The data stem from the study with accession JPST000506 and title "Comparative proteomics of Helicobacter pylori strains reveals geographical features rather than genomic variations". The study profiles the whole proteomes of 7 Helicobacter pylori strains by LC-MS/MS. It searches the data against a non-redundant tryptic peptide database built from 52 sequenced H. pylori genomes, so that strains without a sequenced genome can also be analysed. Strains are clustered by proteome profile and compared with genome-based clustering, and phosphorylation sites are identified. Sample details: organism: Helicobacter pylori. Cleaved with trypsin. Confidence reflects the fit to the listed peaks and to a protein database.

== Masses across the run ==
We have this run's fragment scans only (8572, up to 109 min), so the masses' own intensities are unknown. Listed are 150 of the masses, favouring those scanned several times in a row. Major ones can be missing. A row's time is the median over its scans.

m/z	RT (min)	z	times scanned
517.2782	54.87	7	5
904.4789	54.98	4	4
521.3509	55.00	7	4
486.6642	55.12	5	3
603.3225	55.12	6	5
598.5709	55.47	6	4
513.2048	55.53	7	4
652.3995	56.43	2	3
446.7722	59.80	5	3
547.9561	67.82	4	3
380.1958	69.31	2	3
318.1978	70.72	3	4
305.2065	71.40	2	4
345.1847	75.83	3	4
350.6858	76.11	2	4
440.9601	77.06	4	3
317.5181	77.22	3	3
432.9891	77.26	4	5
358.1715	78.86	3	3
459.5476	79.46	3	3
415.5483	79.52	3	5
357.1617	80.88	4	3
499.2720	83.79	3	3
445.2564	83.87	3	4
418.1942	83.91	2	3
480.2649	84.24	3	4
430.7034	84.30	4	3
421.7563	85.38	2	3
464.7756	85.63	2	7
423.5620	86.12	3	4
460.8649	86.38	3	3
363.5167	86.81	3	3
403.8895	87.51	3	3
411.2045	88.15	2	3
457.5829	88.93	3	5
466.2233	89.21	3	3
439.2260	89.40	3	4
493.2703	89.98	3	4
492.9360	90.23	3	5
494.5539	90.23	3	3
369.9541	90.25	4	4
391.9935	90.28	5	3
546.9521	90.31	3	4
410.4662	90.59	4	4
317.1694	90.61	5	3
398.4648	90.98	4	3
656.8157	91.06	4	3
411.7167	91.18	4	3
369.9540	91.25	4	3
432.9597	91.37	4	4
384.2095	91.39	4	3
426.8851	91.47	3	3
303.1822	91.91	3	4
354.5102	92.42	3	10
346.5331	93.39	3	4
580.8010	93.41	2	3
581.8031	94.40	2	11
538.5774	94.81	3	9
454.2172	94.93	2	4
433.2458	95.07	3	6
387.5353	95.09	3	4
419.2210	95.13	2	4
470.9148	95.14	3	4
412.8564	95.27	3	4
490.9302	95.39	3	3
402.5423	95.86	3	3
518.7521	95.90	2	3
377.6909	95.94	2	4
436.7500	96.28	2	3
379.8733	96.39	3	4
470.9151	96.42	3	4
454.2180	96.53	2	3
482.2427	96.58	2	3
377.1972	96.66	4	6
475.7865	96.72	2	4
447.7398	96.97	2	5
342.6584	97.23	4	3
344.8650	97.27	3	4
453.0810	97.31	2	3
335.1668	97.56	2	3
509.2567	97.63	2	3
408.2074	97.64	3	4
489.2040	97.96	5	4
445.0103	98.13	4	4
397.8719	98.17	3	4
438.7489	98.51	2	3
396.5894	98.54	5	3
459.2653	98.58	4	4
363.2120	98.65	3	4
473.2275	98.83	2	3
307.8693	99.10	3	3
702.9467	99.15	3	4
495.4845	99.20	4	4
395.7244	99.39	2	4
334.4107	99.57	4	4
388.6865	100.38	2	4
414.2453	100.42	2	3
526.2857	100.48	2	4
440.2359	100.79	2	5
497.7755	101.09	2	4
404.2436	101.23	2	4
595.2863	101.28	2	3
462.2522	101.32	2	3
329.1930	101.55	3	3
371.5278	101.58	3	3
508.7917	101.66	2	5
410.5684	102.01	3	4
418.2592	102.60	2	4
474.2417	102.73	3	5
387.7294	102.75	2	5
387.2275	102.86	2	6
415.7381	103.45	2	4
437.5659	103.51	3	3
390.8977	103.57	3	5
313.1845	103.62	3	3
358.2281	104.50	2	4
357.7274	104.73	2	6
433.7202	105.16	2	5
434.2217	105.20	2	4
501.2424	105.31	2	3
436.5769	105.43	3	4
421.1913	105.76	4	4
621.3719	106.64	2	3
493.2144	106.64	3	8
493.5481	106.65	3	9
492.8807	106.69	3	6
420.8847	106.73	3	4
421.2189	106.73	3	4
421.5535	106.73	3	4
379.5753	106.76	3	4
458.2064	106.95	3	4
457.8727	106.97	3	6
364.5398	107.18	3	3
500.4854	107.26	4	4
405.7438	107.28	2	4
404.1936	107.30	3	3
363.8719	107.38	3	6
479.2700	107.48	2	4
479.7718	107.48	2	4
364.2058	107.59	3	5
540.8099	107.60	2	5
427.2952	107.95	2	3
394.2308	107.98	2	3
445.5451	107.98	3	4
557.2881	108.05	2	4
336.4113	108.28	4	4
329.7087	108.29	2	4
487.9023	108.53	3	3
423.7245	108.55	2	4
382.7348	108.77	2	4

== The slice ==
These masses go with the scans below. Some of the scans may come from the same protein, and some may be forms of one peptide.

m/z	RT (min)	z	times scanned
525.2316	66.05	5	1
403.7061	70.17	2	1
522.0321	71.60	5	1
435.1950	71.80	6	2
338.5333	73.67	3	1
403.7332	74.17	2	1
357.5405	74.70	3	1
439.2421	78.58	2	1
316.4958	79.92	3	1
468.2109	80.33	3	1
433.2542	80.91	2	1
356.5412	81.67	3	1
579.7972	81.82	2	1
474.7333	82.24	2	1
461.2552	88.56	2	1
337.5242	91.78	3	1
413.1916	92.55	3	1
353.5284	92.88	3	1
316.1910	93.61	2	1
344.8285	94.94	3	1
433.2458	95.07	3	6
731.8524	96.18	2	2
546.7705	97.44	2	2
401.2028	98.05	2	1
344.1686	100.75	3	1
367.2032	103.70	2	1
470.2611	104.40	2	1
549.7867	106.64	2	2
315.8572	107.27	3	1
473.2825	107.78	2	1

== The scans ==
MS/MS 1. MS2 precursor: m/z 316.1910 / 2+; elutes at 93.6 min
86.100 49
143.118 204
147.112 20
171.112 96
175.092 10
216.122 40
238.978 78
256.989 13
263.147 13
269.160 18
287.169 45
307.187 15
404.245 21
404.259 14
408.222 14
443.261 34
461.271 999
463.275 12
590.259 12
Interpretation: GLGSGIK (highly likely)
From: Sec-independent protein translocase protein TatA (tatA, O25088)
Peak annotations:
143.12 → a2
147.11 → y1
171.11 → b2
307.19 → p-H2O++
404.25 → y4
443.26 → y5-H2O
461.27 → y5

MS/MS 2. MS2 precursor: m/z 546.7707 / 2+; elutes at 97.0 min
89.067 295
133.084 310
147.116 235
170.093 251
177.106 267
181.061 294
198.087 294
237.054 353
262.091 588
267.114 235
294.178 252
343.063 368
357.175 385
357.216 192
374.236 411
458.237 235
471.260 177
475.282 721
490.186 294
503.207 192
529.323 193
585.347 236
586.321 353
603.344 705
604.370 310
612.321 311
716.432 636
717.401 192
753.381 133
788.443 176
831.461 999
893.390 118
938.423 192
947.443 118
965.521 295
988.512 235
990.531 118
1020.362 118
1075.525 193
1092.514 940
Interpretation: NM[Oxidation]DIQTQVK (almost certain)
From: Inosine-5'-monophosphate dehydrogenase (guaB, P56088)
Peak annotations:
198.09 → b2-CH4SO
357.18 → internal DIQ
357.22 → y3-NH3
374.24 → y3
475.28 → y4
585.35 → y5-H2O
586.32 → y5-NH3
603.34 → y5
716.43 → y6
831.46 → y7

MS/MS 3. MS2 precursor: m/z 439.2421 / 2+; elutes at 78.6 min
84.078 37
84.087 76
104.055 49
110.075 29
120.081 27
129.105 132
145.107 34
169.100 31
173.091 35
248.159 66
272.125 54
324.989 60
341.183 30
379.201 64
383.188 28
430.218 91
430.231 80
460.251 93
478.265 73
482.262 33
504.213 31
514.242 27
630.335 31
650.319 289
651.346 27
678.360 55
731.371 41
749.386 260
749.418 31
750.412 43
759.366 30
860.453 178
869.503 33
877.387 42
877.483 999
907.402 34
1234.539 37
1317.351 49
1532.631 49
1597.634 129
Interpretation: KVGDVMTK (almost certain)
From: Inosine-5'-monophosphate dehydrogenase (guaB, P56088)
Peak annotations:
104.06 → Imm-M
248.16 → y2
272.13 → internal VGD
379.20 → y3
383.19 → b4-NH3
430.23 → p-H2O++
460.25 → y4-H2O
478.27 → y4
482.26 → b5-NH3
630.34 → b6
650.32 → y6
731.37 → b7
749.39 → y7
877.48 → p

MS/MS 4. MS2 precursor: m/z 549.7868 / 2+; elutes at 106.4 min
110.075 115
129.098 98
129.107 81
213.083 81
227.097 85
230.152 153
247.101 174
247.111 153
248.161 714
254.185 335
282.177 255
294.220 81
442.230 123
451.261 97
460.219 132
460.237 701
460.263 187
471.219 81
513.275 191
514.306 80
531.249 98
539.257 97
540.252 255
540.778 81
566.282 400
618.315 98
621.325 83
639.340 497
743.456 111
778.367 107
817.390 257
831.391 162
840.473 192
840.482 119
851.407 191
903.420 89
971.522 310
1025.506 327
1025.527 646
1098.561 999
Interpretation: unknown

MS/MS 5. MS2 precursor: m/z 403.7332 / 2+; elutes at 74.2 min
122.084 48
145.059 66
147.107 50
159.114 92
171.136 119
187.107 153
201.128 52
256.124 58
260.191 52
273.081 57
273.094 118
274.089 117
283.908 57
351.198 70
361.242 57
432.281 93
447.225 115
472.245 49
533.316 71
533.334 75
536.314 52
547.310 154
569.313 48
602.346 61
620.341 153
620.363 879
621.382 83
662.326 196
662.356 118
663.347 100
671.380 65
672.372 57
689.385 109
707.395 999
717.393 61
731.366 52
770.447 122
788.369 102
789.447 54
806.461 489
Interpretation: VSSTATLK (highly likely); alternatively VSSATTLK (less likely)
The fragments do not clearly separate these candidates.
From: Dihydroorotase (EGM89_03305, A0AB74KLT3)
Peak annotations (top candidate):
159.11 → a2
187.11 → b2
256.12 → b3-H2O
361.24 → y3
432.28 → y4
533.33 → y5
602.35 → y6-H2O
620.36 → y6
689.39 → y7-H2O
707.40 → y7
806.46 → p

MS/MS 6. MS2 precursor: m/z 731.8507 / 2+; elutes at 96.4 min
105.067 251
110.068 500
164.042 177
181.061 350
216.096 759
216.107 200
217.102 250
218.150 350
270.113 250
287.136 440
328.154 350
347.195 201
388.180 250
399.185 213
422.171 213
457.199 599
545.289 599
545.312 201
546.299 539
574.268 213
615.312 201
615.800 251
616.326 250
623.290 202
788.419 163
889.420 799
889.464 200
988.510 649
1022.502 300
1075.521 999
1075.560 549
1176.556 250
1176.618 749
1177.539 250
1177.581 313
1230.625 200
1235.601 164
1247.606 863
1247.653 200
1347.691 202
Interpretation: SQATSVTNEPTEAK (almost certain)
From: CagZeta protein (cagZeta, E0WJ53)
Peak annotations:
216.10 → b2
217.10 → b2 isotope
218.15 → y2
270.11 → b3-NH3
287.14 → b3
347.20 → y3
388.18 → b4
399.19 → internal PTEA
457.20 → b5-H2O
545.29 → y5
615.31 → y12-H2O++
615.80 → y12-NH3++
889.42 → y8
988.51 → y9
1075.52 → y10
1176.56 → y11
1247.61 → y12

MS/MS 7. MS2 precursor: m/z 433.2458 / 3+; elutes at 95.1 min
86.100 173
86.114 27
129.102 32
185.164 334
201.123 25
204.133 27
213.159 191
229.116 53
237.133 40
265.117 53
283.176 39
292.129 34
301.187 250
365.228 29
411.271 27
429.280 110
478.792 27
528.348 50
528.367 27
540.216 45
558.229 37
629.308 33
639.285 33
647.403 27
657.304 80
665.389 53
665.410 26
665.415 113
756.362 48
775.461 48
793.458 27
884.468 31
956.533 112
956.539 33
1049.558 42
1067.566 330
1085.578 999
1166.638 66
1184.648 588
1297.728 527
Interpretation: IVEYQHVKPGK (almost certain)
From: Elongation factor P (efp, P56004)
Peak annotations:
129.10 → y1-H2O
185.16 → a2
201.12 → internal VE-CO
204.13 → y2
213.16 → b2
229.12 → internal VE
237.13 → internal HV
283.18 → y3-H2O
292.13 → internal YQ
301.19 → y3
365.23 → internal HVK
411.27 → y4-H2O
429.28 → y4
528.35 → y5
558.23 → internal EYQH
665.41 → y6
793.46 → y7
956.53 → y8
1067.57 → y9-H2O
1085.58 → y9
1166.64 → y10-H2O
1184.65 → y10
1297.73 → p

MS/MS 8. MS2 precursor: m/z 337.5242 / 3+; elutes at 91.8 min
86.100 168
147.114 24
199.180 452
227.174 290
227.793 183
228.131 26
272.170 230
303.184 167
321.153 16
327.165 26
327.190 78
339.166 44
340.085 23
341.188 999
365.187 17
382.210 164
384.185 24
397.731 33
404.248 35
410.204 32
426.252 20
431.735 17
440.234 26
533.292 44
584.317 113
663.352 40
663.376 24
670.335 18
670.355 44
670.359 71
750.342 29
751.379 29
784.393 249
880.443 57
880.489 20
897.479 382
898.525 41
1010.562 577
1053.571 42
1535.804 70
Interpretation: ILNHESGLK (almost certain)
From: Acetate kinase (ackA, A0A1A9HCN7)
Peak annotations:
147.11 → y1
199.18 → a2
227.17 → b2
327.17 → y6-NH3++
339.17 → b6-NH3++
384.19 → y7-NH3++
404.25 → y4
440.23 → y8-H2O++
533.29 → y5
670.36 → y6
751.38 → b7
784.39 → y7
880.44 → y8-NH3
897.48 → y8
1010.56 → p

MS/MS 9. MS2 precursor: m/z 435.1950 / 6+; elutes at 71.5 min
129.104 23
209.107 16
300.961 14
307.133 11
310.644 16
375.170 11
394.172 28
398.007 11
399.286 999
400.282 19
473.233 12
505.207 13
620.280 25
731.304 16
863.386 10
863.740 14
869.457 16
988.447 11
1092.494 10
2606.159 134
Interpretation: MKDEHNQEHDHLSQKEPESC[Carbamidomethyl]K (about even)
From: Protein GrpE (grpE, A0AAE7DTC8), if the peptide is right
Peak annotations:
310.64 → y5++
375.17 → b3
394.17 → y3
505.21 → y4-H2O
620.28 → y5
731.30 → y6-H2O
988.45 → y8-NH3
1092.49 → y9

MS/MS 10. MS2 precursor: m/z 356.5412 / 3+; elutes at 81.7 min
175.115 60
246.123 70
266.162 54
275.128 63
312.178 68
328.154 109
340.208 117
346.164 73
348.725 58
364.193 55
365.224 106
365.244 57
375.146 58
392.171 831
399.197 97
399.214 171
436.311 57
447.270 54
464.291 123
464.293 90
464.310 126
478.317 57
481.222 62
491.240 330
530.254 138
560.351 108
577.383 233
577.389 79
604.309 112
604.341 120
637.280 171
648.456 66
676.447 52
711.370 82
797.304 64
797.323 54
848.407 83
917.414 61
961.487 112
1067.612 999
Interpretation: KHVVLVC[Carbamidomethyl]GR (almost certain)
From: tRNA (guanine-N(1)-)-methyltransferase (trmD, O25766)
Peak annotations:
246.12 → y4++
266.16 → b2
365.22 → b3
375.15 → y3-NH3
392.17 → y3
447.27 → b4-NH3
464.29 → b4
491.24 → y4
560.35 → b5-NH3
577.38 → b5
648.46 → a6
676.45 → b6
1067.61 → p

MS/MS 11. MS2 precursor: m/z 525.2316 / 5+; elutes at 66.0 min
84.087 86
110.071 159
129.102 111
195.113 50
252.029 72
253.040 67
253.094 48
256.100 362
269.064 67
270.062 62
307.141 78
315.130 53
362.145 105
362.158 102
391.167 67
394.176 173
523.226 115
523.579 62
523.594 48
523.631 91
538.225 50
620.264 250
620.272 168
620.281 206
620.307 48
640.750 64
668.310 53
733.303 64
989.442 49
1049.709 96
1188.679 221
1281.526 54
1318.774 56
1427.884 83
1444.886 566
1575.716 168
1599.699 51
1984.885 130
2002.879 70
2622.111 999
Interpretation: M[Oxidation]KDEHNQEHDHLSQKEPESC[Carbamidomethyl]K (highly likely)
From: Protein GrpE (grpE, A0AAE7DTC8)
Peak annotations:
110.07 → Imm-H
129.10 → y1-H2O
307.14 → y2
391.17 → b3
394.18 → y3
523.23 → y4
620.27 → y5
640.75 → b10++
1984.89 → b16-H2O
2002.88 → b16

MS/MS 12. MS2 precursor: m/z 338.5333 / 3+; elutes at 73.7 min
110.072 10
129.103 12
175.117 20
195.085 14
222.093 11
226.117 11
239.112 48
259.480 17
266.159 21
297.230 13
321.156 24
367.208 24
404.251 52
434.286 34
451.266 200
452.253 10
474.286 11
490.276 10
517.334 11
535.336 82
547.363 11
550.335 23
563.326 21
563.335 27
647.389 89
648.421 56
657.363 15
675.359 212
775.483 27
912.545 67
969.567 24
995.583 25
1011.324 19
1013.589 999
Interpretation: THKPVIYR (almost certain)
From: Isoleucine--tRNA ligase (ileS, P56456)
Peak annotations:
110.07 → Imm-H
175.12 → y1
239.11 → b2
321.16 → y2-NH3
367.21 → b3
451.27 → y3
535.34 → a5
550.34 → y4
563.33 → b5
647.39 → y5
775.48 → y6
912.55 → y7
1013.59 → p

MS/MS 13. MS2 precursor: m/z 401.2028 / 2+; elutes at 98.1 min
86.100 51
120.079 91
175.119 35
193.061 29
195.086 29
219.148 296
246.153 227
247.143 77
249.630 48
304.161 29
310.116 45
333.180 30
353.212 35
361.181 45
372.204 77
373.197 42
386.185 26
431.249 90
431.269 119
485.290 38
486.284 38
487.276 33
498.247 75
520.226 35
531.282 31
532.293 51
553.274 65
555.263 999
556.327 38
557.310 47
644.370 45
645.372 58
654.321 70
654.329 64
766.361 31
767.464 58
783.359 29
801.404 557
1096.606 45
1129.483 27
Interpretation: FVGHDAR (almost certain)
From: Phosphomannomutase/phosphoglucomutase (F7209_05190, A0ABD6HJ45)
Peak annotations:
120.08 → Imm-F
175.12 → y1
195.09 → internal GH
219.15 → a2
246.15 → y2
247.14 → b2
304.16 → b3
310.12 → internal GHD
361.18 → y3
498.25 → y4
555.26 → y5
654.33 → y6

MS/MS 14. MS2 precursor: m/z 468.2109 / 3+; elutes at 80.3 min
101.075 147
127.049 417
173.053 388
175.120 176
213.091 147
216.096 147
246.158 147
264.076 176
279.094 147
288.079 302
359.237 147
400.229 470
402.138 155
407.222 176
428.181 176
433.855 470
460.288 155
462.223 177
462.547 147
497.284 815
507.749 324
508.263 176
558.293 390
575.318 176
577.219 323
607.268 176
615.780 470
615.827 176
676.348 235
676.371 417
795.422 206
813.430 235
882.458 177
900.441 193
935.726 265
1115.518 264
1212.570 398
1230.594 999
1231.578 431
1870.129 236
Interpretation: GDDTNSHTDTLAR (almost certain)
From: Agmatine/peptidylarginine deiminase (HG562_00245, A0AAE7P5M7)
Peak annotations:
173.05 → b2
175.12 → y1
246.16 → y2
288.08 → b3
359.24 → y3
407.22 → y7++
460.29 → y4
507.75 → y9++
558.29 → y5-NH3
575.32 → y5
607.27 → y11-NH3++
615.78 → y11++
676.37 → y6
795.42 → y7-H2O
813.43 → y7
882.46 → y8-H2O
900.44 → y8
1212.57 → y11-H2O
1230.59 → y11

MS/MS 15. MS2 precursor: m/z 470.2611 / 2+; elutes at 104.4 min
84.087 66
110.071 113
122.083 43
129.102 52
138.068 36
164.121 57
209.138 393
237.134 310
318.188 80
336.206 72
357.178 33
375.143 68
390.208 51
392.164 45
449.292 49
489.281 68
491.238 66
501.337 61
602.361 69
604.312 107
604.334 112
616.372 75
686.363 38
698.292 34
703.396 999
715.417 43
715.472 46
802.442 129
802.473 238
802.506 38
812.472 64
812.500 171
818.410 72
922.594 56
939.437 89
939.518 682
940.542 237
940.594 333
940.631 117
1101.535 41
Compared with scan 10, this peptide measures about 128.09 Da lighter. Recurring here: that scan's y3 and y4. Moved by the same mass: that scan's b3 to 237.13 (b2 here), b4 to 336.21 (b3 here), b5 to 449.29 (b4 here).
Interpretation: HVVLVC[Carbamidomethyl]GR (almost certain)
From: tRNA (guanine-N(1)-)-methyltransferase (trmD, O25766)
Peak annotations:
110.07 → Imm-H
209.14 → a2
237.13 → b2
318.19 → b3-H2O
336.21 → b3
375.14 → y3-NH3
392.16 → y3
449.29 → b4
491.24 → y4
604.33 → y5
686.36 → y6-NH3
703.40 → y6
802.47 → y7

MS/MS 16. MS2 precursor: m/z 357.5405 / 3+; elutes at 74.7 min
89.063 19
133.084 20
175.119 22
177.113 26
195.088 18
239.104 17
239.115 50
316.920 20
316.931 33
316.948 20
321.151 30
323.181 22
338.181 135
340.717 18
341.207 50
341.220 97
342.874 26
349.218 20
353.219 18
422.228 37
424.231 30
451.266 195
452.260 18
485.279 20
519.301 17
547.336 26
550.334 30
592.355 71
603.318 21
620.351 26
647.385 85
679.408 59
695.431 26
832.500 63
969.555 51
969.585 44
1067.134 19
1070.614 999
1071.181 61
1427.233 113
Relative to scan 12, this peptide measures about 57.02 Da heavier. Recurring here: that scan's b2, y1, y3, y4 and y5. Moved by the same mass: scan 12's b3 to 424.23, b5 to 620.35, y6 to 832.50, y7 to 969.56.
Interpretation: THK[Carbamidomethyl]PVIYR (highly likely)
From: Isoleucine--tRNA ligase (ileS, P56456)
Peak annotations:
175.12 → y1
239.12 → b2
321.15 → y2-NH3
338.18 → y2
424.23 → b3
451.27 → y3
485.28 → y7++
519.30 → internal HK[Carbamidomethyl]PV
550.33 → y4
592.36 → a5
603.32 → b5-NH3
620.35 → b5
647.39 → y5
832.50 → y6
969.56 → y7
1070.61 → p

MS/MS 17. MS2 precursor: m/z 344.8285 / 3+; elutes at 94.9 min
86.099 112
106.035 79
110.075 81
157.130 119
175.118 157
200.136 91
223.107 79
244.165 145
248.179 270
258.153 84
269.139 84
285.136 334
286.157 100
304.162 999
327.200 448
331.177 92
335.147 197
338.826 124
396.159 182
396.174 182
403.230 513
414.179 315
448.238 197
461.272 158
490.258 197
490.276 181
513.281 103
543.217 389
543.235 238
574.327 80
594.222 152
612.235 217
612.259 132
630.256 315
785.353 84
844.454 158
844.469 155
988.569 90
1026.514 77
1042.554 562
Interpretation: HFEESVER (almost certain)
From: Peptidylprolyl isomerase (F7209_06385, A0ABD6HJS8)
Peak annotations:
175.12 → y1
285.14 → b2
304.16 → y2
338.83 → p-H2O+++
396.17 → b3-H2O
403.23 → y3
414.18 → b3
490.26 → y4
543.22 → b4
612.24 → b5-H2O
630.26 → b5

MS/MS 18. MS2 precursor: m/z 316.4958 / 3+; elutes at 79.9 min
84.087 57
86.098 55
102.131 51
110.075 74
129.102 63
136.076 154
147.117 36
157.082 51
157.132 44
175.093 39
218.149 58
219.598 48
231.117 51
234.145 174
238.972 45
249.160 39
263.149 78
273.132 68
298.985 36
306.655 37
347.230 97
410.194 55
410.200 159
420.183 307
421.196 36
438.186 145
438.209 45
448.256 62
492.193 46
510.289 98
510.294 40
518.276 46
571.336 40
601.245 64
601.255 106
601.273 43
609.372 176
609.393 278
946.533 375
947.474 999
Interpretation: HYHYLSK (highly likely)
From: CMP-N-acetylneuraminic acid synthetase (HGK51_01665, A0ABD7CE94)
Peak annotations:
86.10 → Imm-L/I
129.10 → y1-H2O
136.08 → Imm-Y
219.60 → b3++
234.15 → y2
273.13 → a2
347.23 → y3
410.19 → a3
420.18 → b3-H2O
438.19 → b3
510.29 → y4
601.26 → b4
947.47 → p

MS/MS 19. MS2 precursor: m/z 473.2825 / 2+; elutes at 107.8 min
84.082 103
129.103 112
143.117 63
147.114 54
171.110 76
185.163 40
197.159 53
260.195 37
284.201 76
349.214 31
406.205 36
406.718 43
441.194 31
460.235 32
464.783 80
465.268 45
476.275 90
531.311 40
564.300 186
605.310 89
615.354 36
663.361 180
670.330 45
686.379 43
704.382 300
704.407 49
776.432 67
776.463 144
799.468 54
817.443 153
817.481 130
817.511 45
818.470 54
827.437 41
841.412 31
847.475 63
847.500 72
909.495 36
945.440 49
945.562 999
Interpretation: KLVEESLK (highly likely); alternatively KIVEEISK (less likely)
The fragments do not clearly separate these candidates.
From: ATP-dependent protease subunit HslV (hslV, O25253)
Peak annotations (top candidate):
84.08 → Imm-K-NH3
129.10 → y1-H2O
147.11 → y1
260.20 → y2
464.78 → p-NH3++
476.28 → y4
605.31 → y5
686.38 → b6
704.38 → y6
799.47 → b7
817.48 → y7

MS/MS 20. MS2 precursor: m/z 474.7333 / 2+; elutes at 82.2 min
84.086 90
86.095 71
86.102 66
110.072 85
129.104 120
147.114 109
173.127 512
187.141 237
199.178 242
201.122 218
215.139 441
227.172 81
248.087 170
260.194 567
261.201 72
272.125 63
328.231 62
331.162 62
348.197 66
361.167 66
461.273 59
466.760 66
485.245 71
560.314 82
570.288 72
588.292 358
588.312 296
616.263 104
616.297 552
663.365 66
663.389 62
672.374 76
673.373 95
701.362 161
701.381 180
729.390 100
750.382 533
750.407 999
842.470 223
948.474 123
Interpretation: KSESGVIND (about even)
From: Inosine-5'-monophosphate dehydrogenase (guaB, P56088), if the peptide is right
Peak annotations:
86.10 → Imm-L/I
248.09 → y2
361.17 → y3
570.29 → b6-H2O
588.29 → b6
701.38 → b7

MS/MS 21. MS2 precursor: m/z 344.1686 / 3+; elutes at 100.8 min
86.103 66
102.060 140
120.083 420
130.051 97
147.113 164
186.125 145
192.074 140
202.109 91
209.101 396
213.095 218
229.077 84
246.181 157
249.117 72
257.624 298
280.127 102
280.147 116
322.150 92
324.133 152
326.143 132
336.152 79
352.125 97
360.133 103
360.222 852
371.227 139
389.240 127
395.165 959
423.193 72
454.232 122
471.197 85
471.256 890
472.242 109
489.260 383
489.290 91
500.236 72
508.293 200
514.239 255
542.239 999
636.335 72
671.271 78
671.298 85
Interpretation: AHADFENVK (almost certain)
From: a variant or close relative of Protein GrpE (grpE, A0AAE7DTC8)
Peak annotations:
120.08 → Imm-F
147.11 → y1
209.10 → b2
246.18 → y2
360.22 → y3
395.17 → b4
471.20 → internal HADF
471.26 → y4-H2O
472.24 → y4-NH3
489.26 → y4
514.24 → a5
542.24 → b5
636.34 → y5
671.27 → b6

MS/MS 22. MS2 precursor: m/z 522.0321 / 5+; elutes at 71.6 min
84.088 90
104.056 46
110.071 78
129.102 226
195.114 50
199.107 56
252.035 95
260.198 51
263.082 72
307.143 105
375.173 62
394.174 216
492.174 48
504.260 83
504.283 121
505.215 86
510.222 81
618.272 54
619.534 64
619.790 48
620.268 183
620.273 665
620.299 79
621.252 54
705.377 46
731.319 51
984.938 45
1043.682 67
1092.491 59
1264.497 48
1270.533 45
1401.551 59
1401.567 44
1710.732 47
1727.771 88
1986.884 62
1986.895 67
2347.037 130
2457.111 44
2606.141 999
Compared with scan 11, this peptide measures about 16.00 Da lighter. Shared peaks include that scan's y2, y3 and y5. Moved by the same mass: that scan's b3 to 375.17, b16 to 1986.88.
Interpretation: MKDEHNQEHDHLSQKEPESC[Carbamidomethyl]K (highly likely)
From: Protein GrpE (grpE, A0AAE7DTC8)
Peak annotations:
104.06 → Imm-M
110.07 → Imm-H
129.10 → y1-H2O
307.14 → y2
375.17 → b3
394.17 → y3
505.22 → y4-H2O
620.27 → y5
984.94 → b16-H2O++
1092.49 → y9
1264.50 → b10
1401.57 → b11
1986.88 → b16
2347.04 → y19
2457.11 → y20-H2O
2606.14 → p

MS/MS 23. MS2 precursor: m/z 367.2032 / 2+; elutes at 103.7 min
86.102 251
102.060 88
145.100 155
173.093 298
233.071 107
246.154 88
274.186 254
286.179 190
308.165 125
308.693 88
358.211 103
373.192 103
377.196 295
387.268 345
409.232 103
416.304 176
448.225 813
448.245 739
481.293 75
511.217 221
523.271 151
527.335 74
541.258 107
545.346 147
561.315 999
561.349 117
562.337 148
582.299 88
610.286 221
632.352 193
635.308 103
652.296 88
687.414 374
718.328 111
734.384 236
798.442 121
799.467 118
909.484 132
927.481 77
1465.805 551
Interpretation: TAIAMAR (almost certain)
From: Inosine-5'-monophosphate dehydrogenase (guaB, P56088)
Peak annotations:
173.09 → b2
246.15 → y2
286.18 → b3
308.17 → y6-NH3++
377.20 → y3
448.23 → y4
561.32 → y5
632.35 → y6

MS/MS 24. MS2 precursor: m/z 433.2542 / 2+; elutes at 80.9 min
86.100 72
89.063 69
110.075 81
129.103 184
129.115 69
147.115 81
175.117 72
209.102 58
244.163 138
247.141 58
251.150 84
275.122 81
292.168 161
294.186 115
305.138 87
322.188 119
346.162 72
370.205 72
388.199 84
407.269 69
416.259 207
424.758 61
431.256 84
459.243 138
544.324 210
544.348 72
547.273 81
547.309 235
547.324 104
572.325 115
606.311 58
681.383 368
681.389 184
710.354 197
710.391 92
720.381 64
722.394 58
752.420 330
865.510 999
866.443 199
Interpretation: IAHHIFK (almost certain)
From: HNH endonuclease (F7218_02105, A0A7K1NZ65)
Peak annotations:
129.10 → y1-H2O
147.12 → y1
294.19 → y2
322.19 → b3
346.16 → internal AHH
407.27 → y3
459.24 → b4
544.32 → y4
572.33 → b5
681.38 → y5
752.42 → y6
865.51 → p

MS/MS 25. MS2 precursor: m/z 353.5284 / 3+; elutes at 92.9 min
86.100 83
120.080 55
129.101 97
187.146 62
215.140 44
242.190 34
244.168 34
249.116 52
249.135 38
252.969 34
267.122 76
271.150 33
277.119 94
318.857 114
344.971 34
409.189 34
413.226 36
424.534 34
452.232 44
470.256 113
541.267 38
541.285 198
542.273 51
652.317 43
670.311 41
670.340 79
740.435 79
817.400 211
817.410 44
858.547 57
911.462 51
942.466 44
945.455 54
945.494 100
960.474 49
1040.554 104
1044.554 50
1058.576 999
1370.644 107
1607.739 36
Interpretation: LKFEAGTHR (almost certain)
From: Peptide chain release factor 1 (prfA, P55998)
Peak annotations:
86.10 → Imm-L/I
120.08 → Imm-F
242.19 → b2
271.15 → y5++
413.23 → y3
452.23 → y4-H2O
470.26 → y4
541.29 → y5
652.32 → y6-H2O
670.34 → y6
817.40 → y7
945.49 → y8

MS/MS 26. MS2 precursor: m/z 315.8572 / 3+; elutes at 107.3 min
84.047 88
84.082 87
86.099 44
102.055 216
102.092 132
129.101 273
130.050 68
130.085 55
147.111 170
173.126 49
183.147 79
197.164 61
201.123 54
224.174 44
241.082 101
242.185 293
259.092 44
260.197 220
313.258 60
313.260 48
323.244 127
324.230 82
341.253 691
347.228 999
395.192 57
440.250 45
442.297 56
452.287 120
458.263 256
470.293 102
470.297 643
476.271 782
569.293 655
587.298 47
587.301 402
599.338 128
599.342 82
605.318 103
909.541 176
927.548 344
The same neutral mass as scan 19, in a different charge state. The peaks in common include that scan's y1, y2, y4 and y5.
Interpretation: KLVEESLK (highly likely)
From: ATP-dependent protease subunit HslV (hslV, O25253)
Peak annotations:
86.10 → Imm-L/I
102.06 → Imm-E
129.10 → y1-H2O
130.09 → y1-NH3
147.11 → y1
201.12 → internal SL
224.17 → b2-H2O
241.08 → internal EE-H2O
242.19 → b2
259.09 → internal EE
260.20 → y2
313.26 → a3
323.24 → b3-H2O
324.23 → b3-NH3
341.25 → b3
347.23 → y3
452.29 → b4-H2O
458.26 → y4-H2O
470.30 → b4
476.27 → y4
587.30 → y5-H2O
599.34 → b5
605.32 → y5

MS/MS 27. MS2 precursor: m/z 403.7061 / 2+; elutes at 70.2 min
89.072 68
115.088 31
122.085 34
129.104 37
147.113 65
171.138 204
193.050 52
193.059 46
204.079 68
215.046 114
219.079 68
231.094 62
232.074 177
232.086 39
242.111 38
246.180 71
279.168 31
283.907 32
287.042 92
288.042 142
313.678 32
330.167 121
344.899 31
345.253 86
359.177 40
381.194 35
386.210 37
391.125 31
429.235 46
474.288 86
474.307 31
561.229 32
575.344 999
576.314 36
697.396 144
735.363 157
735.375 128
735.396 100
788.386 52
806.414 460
Interpretation: AC[Carbamidomethyl]TEVVK (almost certain)
From: a variant or close relative of Branched-chain-amino-acid aminotransferase (ilvE, Q9ZJF1)
Peak annotations:
129.10 → y1-H2O
147.11 → y1
204.08 → a2
232.07 → b2
246.18 → y2
279.17 → y5-H2O++
330.17 → internal TEV
345.25 → y3
359.18 → y6-H2O++
391.13 → internal C[Carbamidomethyl]TE
429.24 → internal TEVV
474.29 → y4
561.23 → b5
575.34 → y5
735.38 → y6

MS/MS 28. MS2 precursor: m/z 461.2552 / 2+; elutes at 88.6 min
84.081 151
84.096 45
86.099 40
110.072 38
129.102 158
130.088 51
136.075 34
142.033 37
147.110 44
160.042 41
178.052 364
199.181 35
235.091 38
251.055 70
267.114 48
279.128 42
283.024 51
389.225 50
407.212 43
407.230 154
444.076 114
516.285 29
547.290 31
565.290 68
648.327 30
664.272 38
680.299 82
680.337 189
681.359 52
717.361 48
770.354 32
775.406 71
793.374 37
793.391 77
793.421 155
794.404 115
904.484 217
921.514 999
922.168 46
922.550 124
Interpretation: KLDGTPYK (almost certain)
From: a variant or close relative of Agmatine/peptidylarginine deiminase (HG562_00245, A0AAE7P5M7)
Peak annotations:
84.08 → Imm-K-NH3
86.10 → Imm-L/I
129.10 → y1-H2O
130.09 → y1-NH3
136.08 → Imm-Y
389.23 → y3-H2O
407.23 → y3
547.29 → y5-H2O
565.29 → y5
680.34 → y6
775.41 → b7
793.42 → y7
921.51 → p

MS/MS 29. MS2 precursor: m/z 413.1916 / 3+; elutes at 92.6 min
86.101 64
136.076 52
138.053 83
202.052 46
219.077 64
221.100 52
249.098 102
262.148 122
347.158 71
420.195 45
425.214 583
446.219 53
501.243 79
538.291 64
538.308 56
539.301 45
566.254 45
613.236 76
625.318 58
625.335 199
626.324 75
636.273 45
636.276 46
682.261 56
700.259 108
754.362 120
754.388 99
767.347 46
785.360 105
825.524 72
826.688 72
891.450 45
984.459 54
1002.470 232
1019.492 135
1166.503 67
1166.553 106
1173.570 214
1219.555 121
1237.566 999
Interpretation: AM[Oxidation]QHESLYSR (almost certain)
From: Urease accessory protein UreF (ureF, A0A7K1NZ16)
Peak annotations:
136.08 → Imm-Y
219.08 → b2
262.15 → y2
420.20 → b4-CH4SO
425.21 → y3
446.22 → y7++
501.24 → y8-H2O++
538.29 → y4
613.24 → b5
625.34 → y5
682.26 → b6-H2O
700.26 → b6
754.36 → y6
1002.47 → y8-NH3
1019.49 → y8
1166.50 → y9

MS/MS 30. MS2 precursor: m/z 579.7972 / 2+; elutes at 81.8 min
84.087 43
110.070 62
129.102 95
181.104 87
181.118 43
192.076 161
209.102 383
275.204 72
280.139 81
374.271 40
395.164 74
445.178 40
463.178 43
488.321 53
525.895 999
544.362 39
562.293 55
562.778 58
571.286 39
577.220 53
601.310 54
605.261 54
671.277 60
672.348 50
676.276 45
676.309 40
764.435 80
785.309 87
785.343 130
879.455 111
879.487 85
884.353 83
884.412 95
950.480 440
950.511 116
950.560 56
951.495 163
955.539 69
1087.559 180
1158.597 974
Relative to scan 21, the neutral mass is about 128.10 Da heavier. The peaks in common include that scan's b2, b4 and b6. Moved by the same mass: that scan's y1 to 275.20 (y2 here), y2 to 374.27 (y3 here), y3 to 488.32 (y4 here), y5 to 764.44 (y6 here).
Interpretation: AHADFENVKK (almost certain)
From: a variant or close relative of Protein GrpE (grpE, A0AAE7DTC8)
Peak annotations:
110.07 → Imm-H
129.10 → y1-H2O
209.10 → b2
275.20 → y2
280.14 → b3
374.27 → y3
395.16 → b4
463.18 → internal ADFE
488.32 → y4
571.29 → p-NH3++
671.28 → b6
764.44 → y6
785.31 → b7
879.46 → y7
950.48 → y8
1087.56 → y9

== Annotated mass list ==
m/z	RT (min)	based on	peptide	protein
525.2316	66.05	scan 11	M[Oxidation]KDEHNQEHDHLSQKEPESC[Carbamidomethyl]K	grpE
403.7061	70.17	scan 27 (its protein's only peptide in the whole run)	AC[Carbamidomethyl]TEVVK	a variant or close relative of ilvE (rests on one peptide)
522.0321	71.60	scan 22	MKDEHNQEHDHLSQKEPESC[Carbamidomethyl]K	grpE
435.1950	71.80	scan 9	MKDEHNQEHDHLSQKEPESC[Carbamidomethyl]K (uncertain)	grpE, if the peptide is right
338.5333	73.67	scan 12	THKPVIYR	ileS
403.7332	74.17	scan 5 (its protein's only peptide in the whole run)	VSSTATLK	Dihydroorotase (A0AB74KLT3) (rests on one peptide)
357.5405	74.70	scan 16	THK[Carbamidomethyl]PVIYR	ileS
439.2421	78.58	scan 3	KVGDVMTK	guaB
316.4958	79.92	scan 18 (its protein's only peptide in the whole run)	HYHYLSK	CMP-N-acetylneuraminic acid synthetase (A0ABD7CE94) (rests on one peptide)
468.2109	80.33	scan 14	GDDTNSHTDTLAR	Agmatine/peptidylarginine deiminase (A0AAE7P5M7)
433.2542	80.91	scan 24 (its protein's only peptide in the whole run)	IAHHIFK	HNH endonuclease (A0A7K1NZ65) (rests on one peptide)
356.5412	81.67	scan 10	KHVVLVC[Carbamidomethyl]GR	trmD
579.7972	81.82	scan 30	AHADFENVKK	a variant or close relative of grpE
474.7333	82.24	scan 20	KSESGVIND (only a guess)	guaB, if the peptide is right
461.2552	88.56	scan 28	KLDGTPYK	a variant or close relative of Agmatine/peptidylarginine deiminase (A0AAE7P5M7)
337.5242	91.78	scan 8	ILNHESGLK	ackA
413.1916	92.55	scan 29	AM[Oxidation]QHESLYSR	ureF
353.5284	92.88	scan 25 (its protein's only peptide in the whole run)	LKFEAGTHR	prfA (rests on one peptide)
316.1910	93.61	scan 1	GLGSGIK	tatA
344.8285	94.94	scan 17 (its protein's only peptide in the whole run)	HFEESVER	Peptidylprolyl isomerase (A0ABD6HJS8) (rests on one peptide)
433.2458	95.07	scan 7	IVEYQHVKPGK	efp
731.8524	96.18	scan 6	SQATSVTNEPTEAK	cagZeta
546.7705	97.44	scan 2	NM[Oxidation]DIQTQVK	guaB
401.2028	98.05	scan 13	FVGHDAR	Phosphomannomutase/phosphoglucomutase (A0ABD6HJ45)
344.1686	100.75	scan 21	AHADFENVK	a variant or close relative of grpE
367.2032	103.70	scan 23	TAIAMAR	guaB
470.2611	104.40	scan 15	HVVLVC[Carbamidomethyl]GR	trmD
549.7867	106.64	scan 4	unassigned	-
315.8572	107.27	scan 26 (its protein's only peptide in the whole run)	KLVEESLK	hslV (rests on one peptide)
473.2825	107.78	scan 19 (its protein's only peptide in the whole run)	KLVEESLK	hslV (rests on one peptide)

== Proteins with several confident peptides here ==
- Scans 2, 3 and 23: 3 peptides of Inosine-5'-monophosphate dehydrogenase (guaB, P56088). These scans cover residues 56-62, 72-80 and 147-154 of its 481 residues. Scan 20 may belong here too.
- Scans 10 and 15: 2 peptides of tRNA (guanine-N(1)-)-methyltransferase (trmD, O25766). These scans cover residues 102-110 of its 229 residues.
- Scans 11, 21, 22 and 30: 3 peptides of Protein GrpE (grpE, A0AAE7DTC8) or of its close relatives. Scan 9 may belong here too.
- Scans 14 and 28: 2 peptides of Agmatine/peptidylarginine deiminase (HG562_00245, A0AAE7P5M7) or of its close relatives.